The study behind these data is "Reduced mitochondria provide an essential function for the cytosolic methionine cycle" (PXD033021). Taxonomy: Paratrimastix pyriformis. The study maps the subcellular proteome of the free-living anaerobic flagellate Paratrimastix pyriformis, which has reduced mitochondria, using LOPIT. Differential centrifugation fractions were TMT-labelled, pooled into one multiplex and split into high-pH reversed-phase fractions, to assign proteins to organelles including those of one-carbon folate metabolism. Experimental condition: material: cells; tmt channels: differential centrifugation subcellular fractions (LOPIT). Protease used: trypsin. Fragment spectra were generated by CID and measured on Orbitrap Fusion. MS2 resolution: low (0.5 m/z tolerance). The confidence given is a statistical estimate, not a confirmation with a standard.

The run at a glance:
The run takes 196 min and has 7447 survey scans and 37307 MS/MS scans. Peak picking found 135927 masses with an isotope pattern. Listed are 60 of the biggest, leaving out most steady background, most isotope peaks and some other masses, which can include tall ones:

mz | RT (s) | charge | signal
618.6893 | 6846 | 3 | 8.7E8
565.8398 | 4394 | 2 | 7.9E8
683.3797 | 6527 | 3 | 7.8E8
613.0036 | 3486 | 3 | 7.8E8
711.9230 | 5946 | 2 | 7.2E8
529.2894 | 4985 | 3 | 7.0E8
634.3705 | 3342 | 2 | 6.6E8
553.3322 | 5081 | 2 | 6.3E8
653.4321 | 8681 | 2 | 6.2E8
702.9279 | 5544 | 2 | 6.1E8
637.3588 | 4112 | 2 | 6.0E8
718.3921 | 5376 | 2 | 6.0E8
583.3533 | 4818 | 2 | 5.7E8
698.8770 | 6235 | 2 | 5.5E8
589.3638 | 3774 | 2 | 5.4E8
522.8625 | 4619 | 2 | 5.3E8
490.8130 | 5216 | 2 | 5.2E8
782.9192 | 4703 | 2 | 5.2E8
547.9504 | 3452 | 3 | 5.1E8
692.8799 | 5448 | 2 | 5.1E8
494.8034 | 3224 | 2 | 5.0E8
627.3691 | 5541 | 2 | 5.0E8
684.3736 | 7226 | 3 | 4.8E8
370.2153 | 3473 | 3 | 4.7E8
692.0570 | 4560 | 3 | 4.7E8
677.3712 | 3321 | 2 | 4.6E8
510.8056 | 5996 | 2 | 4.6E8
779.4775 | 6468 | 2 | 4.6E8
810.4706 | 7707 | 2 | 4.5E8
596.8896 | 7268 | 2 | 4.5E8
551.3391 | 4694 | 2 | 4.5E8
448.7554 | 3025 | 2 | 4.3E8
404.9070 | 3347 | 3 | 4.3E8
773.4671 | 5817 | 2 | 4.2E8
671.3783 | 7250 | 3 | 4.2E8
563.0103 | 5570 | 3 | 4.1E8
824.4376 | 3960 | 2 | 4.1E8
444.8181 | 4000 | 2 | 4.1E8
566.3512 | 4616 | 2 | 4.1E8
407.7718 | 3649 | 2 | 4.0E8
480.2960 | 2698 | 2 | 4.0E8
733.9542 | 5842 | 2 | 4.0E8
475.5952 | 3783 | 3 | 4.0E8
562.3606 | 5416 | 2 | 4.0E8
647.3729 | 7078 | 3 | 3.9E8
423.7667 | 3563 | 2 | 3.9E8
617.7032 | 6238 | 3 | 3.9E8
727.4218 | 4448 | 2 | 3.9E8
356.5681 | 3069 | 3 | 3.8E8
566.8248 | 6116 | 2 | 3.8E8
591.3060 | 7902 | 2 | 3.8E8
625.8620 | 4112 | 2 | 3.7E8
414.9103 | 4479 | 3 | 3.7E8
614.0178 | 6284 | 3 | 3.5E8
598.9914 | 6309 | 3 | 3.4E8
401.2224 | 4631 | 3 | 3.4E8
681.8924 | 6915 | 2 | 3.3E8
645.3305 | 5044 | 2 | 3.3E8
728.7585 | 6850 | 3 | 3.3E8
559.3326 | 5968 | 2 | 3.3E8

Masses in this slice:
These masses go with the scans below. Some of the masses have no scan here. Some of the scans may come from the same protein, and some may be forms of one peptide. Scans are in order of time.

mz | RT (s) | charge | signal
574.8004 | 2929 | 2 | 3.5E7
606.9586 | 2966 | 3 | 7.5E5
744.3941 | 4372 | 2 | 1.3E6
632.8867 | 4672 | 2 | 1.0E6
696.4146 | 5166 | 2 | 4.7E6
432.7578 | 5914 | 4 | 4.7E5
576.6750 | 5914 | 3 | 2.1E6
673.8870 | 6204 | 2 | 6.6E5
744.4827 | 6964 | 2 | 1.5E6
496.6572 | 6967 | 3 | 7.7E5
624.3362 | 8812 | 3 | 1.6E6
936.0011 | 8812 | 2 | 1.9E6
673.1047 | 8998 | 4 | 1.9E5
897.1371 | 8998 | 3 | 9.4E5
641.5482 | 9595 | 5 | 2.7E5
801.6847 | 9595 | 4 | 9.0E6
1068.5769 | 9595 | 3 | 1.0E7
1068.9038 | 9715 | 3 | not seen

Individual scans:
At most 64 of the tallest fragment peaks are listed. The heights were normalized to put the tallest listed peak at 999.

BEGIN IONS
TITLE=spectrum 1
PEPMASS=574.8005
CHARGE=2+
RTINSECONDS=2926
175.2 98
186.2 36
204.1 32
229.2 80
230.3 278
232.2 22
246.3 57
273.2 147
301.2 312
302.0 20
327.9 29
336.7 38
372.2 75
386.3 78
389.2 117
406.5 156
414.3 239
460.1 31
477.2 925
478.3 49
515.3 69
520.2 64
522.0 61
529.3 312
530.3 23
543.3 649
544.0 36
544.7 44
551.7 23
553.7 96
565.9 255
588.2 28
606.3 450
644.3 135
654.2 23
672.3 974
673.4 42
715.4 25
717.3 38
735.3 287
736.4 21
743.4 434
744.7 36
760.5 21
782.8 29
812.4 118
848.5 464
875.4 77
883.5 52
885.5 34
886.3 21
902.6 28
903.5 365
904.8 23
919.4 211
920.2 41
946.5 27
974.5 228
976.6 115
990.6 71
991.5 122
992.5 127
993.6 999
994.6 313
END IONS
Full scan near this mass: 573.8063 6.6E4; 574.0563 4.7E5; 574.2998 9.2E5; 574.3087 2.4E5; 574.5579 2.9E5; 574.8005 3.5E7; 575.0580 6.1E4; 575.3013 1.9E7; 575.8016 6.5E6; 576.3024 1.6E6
Assignment: [+229.1629]-ALEEAC[+57.0215]AR, probability 99%
Ion assignments:
175.2: y1
246.3: y2
477.2: y4
606.3: y5
735.3: y6
848.5: y7
301.2: b1
414.3: b2
543.3: b3
672.3: b4
743.4: b5
903.5: b6
974.5: b7
229.2: y2-17
389.2: y3-17
588.2: y5-18
717.3: y6-18
885.5: b6-18
273.2: a1
386.3: a2
515.3: a3
946.5: a7
565.9: p-18(2+)
478.3: y4+i
673.4: b4+i
736.4: y6+i
886.3: b6-18+i

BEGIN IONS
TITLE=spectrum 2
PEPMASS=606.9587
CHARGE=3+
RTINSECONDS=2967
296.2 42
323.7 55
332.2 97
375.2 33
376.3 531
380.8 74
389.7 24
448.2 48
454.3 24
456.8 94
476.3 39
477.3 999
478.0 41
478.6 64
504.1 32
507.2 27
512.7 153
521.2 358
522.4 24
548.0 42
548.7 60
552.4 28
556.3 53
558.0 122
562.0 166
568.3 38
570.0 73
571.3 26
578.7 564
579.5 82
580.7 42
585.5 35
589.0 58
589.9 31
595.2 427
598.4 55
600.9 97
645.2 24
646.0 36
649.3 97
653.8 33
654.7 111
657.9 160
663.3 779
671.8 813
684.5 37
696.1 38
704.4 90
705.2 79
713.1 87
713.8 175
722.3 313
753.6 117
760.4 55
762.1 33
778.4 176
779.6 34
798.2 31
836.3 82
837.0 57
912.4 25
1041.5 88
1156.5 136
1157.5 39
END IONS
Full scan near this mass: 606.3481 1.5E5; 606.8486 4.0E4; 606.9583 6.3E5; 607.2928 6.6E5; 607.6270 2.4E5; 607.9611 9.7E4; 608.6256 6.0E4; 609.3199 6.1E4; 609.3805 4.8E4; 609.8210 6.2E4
Assignment: TGHPYQNNEDWTK[+229.1629], probability 99%
Ion assignments:
376.3: y1
477.3: y2
663.3: y3
332.2: y3(2+)
778.4: y4
389.7: y4(2+)
454.3: y5(2+)
568.3: y7(2+)
296.2: b3
556.3: b5
684.5: b6
798.2: b7
912.4: b8
456.8: b8(2+)
1041.5: b9
521.2: b9(2+)
1156.5: b10
578.7: b10(2+)
671.8: b11(2+)
722.3: b12(2+)
760.4: y4-18
753.6: y10-18(2+)
375.2: b4-18
512.7: b9-17(2+) or b9-18(2+)
600.9: p-18(3+)
1157.5: b10+i

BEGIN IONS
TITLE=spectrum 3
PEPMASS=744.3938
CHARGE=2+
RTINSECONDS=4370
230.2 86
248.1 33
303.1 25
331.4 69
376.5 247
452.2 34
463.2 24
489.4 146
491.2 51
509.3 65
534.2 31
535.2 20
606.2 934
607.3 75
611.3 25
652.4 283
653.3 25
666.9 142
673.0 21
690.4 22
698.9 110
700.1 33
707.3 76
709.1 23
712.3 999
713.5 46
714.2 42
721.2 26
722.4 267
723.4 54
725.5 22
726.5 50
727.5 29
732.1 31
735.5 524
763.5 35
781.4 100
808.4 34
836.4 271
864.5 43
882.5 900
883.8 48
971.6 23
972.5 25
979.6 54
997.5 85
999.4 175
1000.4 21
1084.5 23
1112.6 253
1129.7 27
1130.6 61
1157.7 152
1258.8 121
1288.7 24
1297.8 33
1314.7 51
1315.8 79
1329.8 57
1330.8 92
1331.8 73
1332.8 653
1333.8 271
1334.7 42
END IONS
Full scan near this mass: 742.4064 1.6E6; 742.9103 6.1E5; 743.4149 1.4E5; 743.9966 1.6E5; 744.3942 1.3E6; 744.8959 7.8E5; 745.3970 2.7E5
Assignment: [+229.1629]-TC[+57.0215]DTEYLK[+229.1629], probability 99%
Ion assignments:
489.4: y2
652.4: y3
781.4: y4
882.5: y5
997.5: y6
1157.7: y7
331.4: b1
491.2: b2
606.2: b3
707.3: b4
836.4: b5
999.4: b6
1112.6: b7
763.5: y4-18
864.5: y5-18
979.6: y6-18
303.1: a1
463.2: a2
808.4: a5
1084.5: a7
735.5: p-18(2+)
607.3: b3+i
653.3: y3+i
1000.4: b6+i

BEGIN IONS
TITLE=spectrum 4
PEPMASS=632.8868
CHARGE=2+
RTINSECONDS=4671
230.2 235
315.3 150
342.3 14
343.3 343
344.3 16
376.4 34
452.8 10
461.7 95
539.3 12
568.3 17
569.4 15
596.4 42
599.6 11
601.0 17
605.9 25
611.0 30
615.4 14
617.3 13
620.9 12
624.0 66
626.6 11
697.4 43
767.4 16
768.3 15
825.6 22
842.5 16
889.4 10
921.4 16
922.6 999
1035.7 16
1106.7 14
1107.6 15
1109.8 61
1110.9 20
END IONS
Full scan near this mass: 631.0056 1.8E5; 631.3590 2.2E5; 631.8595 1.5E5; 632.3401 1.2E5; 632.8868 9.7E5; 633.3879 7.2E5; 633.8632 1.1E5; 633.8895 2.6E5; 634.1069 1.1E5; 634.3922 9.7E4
Assignment: [+229.1629]-IPGATGYK[+229.1629], probability 99%
Ion assignments:
376.4: y1
596.4: y3
697.4: y4
825.6: y6
922.6: y7
461.7: y7(2+)
343.3: b1
315.3: a1
624.0: p-18(2+)

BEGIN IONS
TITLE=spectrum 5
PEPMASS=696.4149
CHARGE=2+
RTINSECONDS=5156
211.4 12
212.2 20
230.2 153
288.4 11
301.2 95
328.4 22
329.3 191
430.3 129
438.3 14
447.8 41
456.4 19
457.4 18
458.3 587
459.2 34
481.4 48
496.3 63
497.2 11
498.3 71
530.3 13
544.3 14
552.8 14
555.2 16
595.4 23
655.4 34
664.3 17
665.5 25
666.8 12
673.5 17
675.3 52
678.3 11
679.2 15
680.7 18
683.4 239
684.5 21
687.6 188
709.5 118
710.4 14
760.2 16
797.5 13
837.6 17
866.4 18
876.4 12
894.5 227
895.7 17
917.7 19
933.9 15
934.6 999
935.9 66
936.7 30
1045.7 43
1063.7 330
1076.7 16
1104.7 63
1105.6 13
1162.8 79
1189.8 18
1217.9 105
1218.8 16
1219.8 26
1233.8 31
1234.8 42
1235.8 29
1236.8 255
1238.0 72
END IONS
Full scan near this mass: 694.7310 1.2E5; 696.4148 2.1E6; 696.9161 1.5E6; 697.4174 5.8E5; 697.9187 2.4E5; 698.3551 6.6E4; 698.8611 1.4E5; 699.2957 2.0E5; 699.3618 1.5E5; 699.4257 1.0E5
Assignment: [+229.1629]-VEPQPNPLLR, probability 99%
Ion assignments:
498.3: y4
709.5: y6
934.6: y8
1063.7: y9
329.3: b1
458.3: b2
683.4: b4
894.5: b6
1104.7: b8
1217.9: b9
481.4: y4-17
595.4: y5-17
1045.7: y9-18
665.5: b4-18
301.2: a1
430.3: a2
655.4: a4
687.6: p-18(2+)
459.2: b2+i
684.5: b4+i
710.4: y6+i
895.7: b6+i
1105.6: b8+i
1218.8: b9+i

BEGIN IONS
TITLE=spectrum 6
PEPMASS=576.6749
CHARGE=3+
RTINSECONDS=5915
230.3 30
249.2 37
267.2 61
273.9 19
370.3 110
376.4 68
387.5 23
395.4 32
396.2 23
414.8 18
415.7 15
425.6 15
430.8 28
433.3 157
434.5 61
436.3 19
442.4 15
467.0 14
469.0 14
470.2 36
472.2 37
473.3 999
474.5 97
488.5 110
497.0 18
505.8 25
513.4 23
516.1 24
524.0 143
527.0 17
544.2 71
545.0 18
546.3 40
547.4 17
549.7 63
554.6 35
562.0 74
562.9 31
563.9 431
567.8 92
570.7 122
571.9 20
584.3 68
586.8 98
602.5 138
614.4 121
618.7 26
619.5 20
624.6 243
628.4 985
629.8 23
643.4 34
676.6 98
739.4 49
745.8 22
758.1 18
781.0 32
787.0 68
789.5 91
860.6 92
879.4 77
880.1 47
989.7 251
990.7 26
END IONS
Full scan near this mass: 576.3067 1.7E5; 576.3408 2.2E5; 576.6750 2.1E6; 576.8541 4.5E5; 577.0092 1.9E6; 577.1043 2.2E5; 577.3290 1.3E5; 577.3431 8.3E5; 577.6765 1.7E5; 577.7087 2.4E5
Assignment: [+229.1629]-LVAYLAEHEPK[+229.1629], probability 99%
Ion assignments:
376.4: y1
473.3: y2
602.5: y3
739.4: y4
370.3: y4(2+)
442.4: b2
513.4: b3
676.6: b4
789.5: b5
395.4: b5(2+)
860.6: b6
430.8: b6(2+)
989.7: b7
563.9: b8(2+)
628.4: b9(2+)
570.7: p-18(3+)
990.7: b7+i

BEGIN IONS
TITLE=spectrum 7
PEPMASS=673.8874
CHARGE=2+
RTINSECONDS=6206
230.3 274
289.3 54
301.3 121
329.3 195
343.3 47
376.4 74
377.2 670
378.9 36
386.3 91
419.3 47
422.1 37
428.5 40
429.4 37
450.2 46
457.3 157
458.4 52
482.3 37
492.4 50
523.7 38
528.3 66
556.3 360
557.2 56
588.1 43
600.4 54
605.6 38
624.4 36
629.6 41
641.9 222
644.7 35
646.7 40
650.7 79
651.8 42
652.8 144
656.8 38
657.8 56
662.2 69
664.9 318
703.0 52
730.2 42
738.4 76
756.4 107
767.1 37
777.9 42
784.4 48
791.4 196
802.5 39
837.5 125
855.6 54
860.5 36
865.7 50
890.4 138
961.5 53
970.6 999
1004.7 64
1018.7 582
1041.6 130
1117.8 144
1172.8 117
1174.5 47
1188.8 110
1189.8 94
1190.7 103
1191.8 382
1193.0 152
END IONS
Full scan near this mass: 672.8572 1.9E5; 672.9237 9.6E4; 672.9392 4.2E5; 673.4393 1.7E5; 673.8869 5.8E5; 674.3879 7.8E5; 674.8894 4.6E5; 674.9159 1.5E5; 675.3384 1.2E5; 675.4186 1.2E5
Assignment: [+229.1629]-VGAVLSVDAMR, probability 99%
Ion assignments:
377.2: y3
492.4: y4
791.4: y7
890.4: y8
961.5: y9
1018.7: y10
329.3: b1
386.3: b2
457.3: b3
556.3: b4
756.4: b6
855.6: b7
970.6: b8
1041.6: b9
1172.8: b10
738.4: b6-18
301.3: a1
528.3: a4
664.9: p-18(2+)
458.4: b3+i
557.2: b4+i

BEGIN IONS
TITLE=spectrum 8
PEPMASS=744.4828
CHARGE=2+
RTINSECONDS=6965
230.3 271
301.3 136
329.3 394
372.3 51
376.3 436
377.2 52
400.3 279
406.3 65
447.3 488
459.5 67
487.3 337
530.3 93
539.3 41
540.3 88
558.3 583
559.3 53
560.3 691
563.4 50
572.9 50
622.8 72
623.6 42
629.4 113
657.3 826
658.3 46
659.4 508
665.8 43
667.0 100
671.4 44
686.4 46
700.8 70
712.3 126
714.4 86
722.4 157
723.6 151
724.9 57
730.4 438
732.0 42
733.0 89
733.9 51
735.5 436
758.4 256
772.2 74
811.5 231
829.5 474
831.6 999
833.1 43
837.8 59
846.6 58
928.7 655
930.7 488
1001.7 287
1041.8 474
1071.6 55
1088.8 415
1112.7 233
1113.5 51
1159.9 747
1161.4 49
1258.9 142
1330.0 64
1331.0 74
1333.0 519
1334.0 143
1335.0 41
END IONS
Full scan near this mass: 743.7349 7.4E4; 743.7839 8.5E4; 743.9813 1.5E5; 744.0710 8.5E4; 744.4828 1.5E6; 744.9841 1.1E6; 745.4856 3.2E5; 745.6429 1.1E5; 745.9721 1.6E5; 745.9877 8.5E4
Assignment: [+229.1629]-VASAVTAVLAK[+229.1629], probability 99%
Ion assignments:
376.3: y1
447.3: y2
560.3: y3
659.4: y4
730.4: y5
831.6: y6
930.7: y7
1001.7: y8
1088.8: y9
1159.9: y10
329.3: b1
400.3: b2
487.3: b3
558.3: b4
657.3: b5
758.4: b6
829.5: b7
928.7: b8
1041.8: b9
1112.7: b10
1071.6: y9-17
540.3: b4-18
811.5: b7-18
301.3: a1
372.3: a2
459.5: a3
530.3: a4
629.4: a5
735.5: p-18(2+)
377.2: y1+i
559.3: b4+i
658.3: b5+i

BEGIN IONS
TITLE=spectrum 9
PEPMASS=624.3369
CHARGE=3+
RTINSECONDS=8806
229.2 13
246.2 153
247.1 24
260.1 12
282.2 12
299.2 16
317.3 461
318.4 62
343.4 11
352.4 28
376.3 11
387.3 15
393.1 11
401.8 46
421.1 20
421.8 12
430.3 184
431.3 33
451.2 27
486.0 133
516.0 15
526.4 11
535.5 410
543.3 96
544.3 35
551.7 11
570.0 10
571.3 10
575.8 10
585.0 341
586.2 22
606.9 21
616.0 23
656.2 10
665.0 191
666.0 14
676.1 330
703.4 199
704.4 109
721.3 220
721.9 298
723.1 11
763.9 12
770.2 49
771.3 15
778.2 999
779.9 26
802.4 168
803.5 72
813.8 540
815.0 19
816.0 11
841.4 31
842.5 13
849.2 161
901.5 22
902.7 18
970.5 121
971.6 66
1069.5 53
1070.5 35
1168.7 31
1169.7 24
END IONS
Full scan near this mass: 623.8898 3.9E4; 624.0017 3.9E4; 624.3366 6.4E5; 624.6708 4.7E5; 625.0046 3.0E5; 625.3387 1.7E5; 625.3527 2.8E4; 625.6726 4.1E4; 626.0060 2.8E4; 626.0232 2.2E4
Assignment: [+229.1629]-YFTEAEVVC[+57.0215]LLAAR, probability 99%
Ion assignments:
246.2: y2
317.3: y3
430.3: y4
543.3: y5
703.4: y6
352.4: y6(2+)
802.4: y7
401.8: y7(2+)
901.5: y8
451.2: y8(2+)
616.0: y11(2+)
770.2: b4
841.4: b5
970.5: b6
486.0: b6(2+)
1069.5: b7
535.5: b7(2+)
1168.7: b8
585.0: b8(2+)
665.0: b9(2+)
721.3: b10(2+)
778.2: b11(2+)
813.8: b12(2+)
849.2: b13(2+)
606.9: y11-18(2+)
431.3: y4+i
544.3: y5+i
704.4: y6+i
771.3: b4+i
803.5: y7+i
842.5: b5+i
971.6: b6+i
1070.5: b7+i
1169.7: b8+i

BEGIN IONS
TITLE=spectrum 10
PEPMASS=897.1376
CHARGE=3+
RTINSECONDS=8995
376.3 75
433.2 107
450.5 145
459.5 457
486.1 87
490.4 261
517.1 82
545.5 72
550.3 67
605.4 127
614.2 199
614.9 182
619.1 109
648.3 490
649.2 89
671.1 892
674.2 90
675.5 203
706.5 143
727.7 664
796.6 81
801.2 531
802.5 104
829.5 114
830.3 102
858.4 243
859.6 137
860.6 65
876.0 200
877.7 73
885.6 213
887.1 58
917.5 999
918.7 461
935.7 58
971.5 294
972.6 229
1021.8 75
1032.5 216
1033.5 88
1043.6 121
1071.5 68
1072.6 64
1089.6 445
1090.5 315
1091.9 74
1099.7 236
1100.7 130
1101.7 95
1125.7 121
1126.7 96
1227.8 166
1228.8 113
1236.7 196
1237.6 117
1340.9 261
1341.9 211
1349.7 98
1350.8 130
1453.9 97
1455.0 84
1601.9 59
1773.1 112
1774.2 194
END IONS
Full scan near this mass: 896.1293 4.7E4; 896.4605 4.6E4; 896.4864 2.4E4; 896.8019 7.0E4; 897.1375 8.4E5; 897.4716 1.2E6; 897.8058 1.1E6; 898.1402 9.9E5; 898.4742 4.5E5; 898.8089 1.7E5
Assignment: [+229.1629]-TEGMPLLQQILM[+15.9949]GDPNTDGGK[+229.1629], probability 99%
Ion assignments:
376.3: y1
490.4: y3
605.4: y4
706.5: y5
917.5: y7
459.5: y7(2+)
1032.5: y8
517.1: y8(2+)
1089.6: y9
545.5: y9(2+)
1236.7: y10
619.1: y10(2+)
1349.7: y11
675.5: y11(2+)
1021.8: y17(2+)
648.3: b4
858.4: b6
971.5: b7
1099.7: b8
550.3: b8(2+)
1227.8: b9
1340.9: b10
671.1: b10(2+)
1453.9: b11
727.7: b11(2+)
801.2: b12(2+)
829.5: b13(2+)
887.1: b14(2+)
935.7: b15(2+)
802.5: y6-18
1071.5: y9-18
1091.9: b18-18(2+)
649.2: b4+i
859.6: b6+i
918.7: y7+i
972.6: b7+i
1033.5: y8+i
1090.5: y9+i
1228.8: b9+i
1237.6: y10+i
1341.9: b10+i
1455.0: b11+i

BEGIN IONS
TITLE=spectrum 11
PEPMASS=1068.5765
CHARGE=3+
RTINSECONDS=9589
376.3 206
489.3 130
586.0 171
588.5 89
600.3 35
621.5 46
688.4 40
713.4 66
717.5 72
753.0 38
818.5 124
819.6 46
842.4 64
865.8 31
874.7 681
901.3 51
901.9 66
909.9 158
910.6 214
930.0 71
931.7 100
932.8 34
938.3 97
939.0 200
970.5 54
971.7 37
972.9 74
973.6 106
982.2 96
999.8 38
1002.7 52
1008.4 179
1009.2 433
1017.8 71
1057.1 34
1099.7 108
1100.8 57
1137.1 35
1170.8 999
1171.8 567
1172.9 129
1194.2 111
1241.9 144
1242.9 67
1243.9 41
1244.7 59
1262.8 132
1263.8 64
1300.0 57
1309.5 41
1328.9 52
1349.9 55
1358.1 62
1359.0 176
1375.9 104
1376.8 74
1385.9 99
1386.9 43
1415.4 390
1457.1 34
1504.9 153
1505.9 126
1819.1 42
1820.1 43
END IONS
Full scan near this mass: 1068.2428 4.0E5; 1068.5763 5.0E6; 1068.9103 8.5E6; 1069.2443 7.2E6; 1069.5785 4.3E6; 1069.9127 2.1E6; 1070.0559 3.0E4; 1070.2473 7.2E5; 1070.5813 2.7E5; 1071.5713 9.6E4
Assignment: [+229.1629]-GIEALEQEYLENEAGSAPAALTEVIK[+229.1629], probability 99%
Ion assignments:
376.3: y1
489.3: y2
588.5: y3
717.5: y4
818.5: y5
931.7: y6
1002.7: y7
1170.8: y9
586.0: y9(2+)
1241.9: y10
621.5: y10(2+)
1328.9: y11
1385.9: y12
713.4: b5
842.4: b6
970.5: b7
1099.7: b8
1262.8: b9
1375.9: b10
1504.9: b11
874.7: b13(2+)
1819.1: b14
909.9: b14(2+)
938.3: b15(2+)
982.2: b16(2+)
1017.8: b17(2+)
1137.1: b20(2+)
901.3: b14-18(2+)
1057.1: b18-18(2+)
819.6: y5+i
932.8: y6+i
1100.8: b8+i
1171.8: y9+i
1242.9: y10+i
1263.8: b9+i
1376.8: b10+i
1386.9: y12+i
1505.9: b11+i
1820.1: b14+i

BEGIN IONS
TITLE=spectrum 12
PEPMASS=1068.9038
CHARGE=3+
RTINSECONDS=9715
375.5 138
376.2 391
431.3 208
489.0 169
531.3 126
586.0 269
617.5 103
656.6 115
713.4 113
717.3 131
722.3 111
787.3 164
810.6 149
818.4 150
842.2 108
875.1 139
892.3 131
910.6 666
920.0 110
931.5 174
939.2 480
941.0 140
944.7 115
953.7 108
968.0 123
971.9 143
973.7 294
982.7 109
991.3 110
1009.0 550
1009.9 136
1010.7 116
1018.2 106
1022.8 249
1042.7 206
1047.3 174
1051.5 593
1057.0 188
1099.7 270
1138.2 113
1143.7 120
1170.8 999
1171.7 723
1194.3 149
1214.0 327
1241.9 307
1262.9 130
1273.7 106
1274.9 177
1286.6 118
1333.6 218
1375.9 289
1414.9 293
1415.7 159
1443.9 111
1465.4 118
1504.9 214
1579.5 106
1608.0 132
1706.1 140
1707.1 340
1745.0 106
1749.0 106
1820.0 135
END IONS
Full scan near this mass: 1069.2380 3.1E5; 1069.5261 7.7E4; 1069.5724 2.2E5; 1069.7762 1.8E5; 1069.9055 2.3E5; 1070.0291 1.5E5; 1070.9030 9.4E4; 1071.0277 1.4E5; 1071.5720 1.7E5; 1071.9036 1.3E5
Compared with scan 11, this peptide measures about 0.98 Da heavier. The peaks in common include that scan's b17(2+), y1, y4, y5, y6, y9, y9(2+) and y10.
Assignment: [+229.1629]-GIEALEQEYLEN[+0.9840]EAGSAPAALTEVIK[+229.1629], probability 95%
Ion assignments:
376.2: y1
717.3: y4
818.4: y5
931.5: y6
1170.8: y9
586.0: y9(2+)
1241.9: y10
713.4: b5
1099.7: b8
1262.9: b9
1375.9: b10
1504.9: b11
1749.0: b13
875.1: b13(2+)
1820.0: b14
910.6: b14(2+)
939.2: b15(2+)
982.7: b16(2+)
1018.2: b17(2+)
1194.3: b21(2+)
973.7: b16-18(2+)
1009.0: b17-18(2+)
1171.7: y9+i

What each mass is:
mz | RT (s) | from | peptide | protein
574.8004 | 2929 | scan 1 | [+229.1629]-ALEEAC[+57.0215]AR | E3 ubiquitin-protein ligase HERC2 (A0ABQ8UH86)
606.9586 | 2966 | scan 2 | TGHPYQNNEDWTK[+229.1629] | E3 ubiquitin-protein ligase HERC2 (A0ABQ8UH86)
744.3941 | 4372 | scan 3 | [+229.1629]-TC[+57.0215]DTEYLK[+229.1629] | E3 ubiquitin-protein ligase HERC2 (A0ABQ8UH86)
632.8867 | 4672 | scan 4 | [+229.1629]-IPGATGYK[+229.1629] | E3 ubiquitin-protein ligase HERC2 (A0ABQ8UH86)
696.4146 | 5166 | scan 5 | [+229.1629]-VEPQPNPLLR | E3 ubiquitin-protein ligase HERC2 (A0ABQ8UH86)
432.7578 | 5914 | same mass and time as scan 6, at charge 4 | [+229.1629]-LVAYLAEHEPK[+229.1629] | E3 ubiquitin-protein ligase HERC2 (A0ABQ8UH86)
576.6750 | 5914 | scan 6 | [+229.1629]-LVAYLAEHEPK[+229.1629] | E3 ubiquitin-protein ligase HERC2 (A0ABQ8UH86)
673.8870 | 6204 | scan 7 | [+229.1629]-VGAVLSVDAMR | E3 ubiquitin-protein ligase HERC2 (A0ABQ8UH86)
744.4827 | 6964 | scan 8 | [+229.1629]-VASAVTAVLAK[+229.1629] | E3 ubiquitin-protein ligase HERC2 (A0ABQ8UH86)
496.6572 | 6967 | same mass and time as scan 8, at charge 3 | [+229.1629]-VASAVTAVLAK[+229.1629] | E3 ubiquitin-protein ligase HERC2 (A0ABQ8UH86)
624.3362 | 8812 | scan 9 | [+229.1629]-YFTEAEVVC[+57.0215]LLAAR | E3 ubiquitin-protein ligase HERC2 (A0ABQ8UH86)
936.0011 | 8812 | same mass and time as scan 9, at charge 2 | [+229.1629]-YFTEAEVVC[+57.0215]LLAAR | E3 ubiquitin-protein ligase HERC2 (A0ABQ8UH86)
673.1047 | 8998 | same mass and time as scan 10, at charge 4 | [+229.1629]-TEGMPLLQQILM[+15.9949]GDPNTDGGK[+229.1629] | E3 ubiquitin-protein ligase HERC2 (A0ABQ8UH86)
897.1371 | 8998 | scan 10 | [+229.1629]-TEGMPLLQQILM[+15.9949]GDPNTDGGK[+229.1629] | E3 ubiquitin-protein ligase HERC2 (A0ABQ8UH86)
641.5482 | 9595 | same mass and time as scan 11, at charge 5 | [+229.1629]-GIEALEQEYLENEAGSAPAALTEVIK[+229.1629] | E3 ubiquitin-protein ligase HERC2 (A0ABQ8UH86)
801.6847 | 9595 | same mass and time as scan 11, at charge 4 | [+229.1629]-GIEALEQEYLENEAGSAPAALTEVIK[+229.1629] | E3 ubiquitin-protein ligase HERC2 (A0ABQ8UH86)
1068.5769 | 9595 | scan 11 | [+229.1629]-GIEALEQEYLENEAGSAPAALTEVIK[+229.1629] | E3 ubiquitin-protein ligase HERC2 (A0ABQ8UH86)
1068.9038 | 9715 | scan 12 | [+229.1629]-GIEALEQEYLEN[+0.9840]EAGSAPAALTEVIK[+229.1629] | E3 ubiquitin-protein ligase HERC2 (A0ABQ8UH86)

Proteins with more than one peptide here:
- Scans 1, 2, 3, 4, 5, 6, 7, 8, 9, 10, 11 and 12: 11 peptides of E3 ubiquitin-protein ligase HERC2 (PAPYR_6903, A0ABQ8UH86). These scans cover residues 616-654, 658-665, 873-880, 886-917, 924-934, 1033-1042, 1119-1132, 1234-1241 and 1365-1375 of its 4214 residues.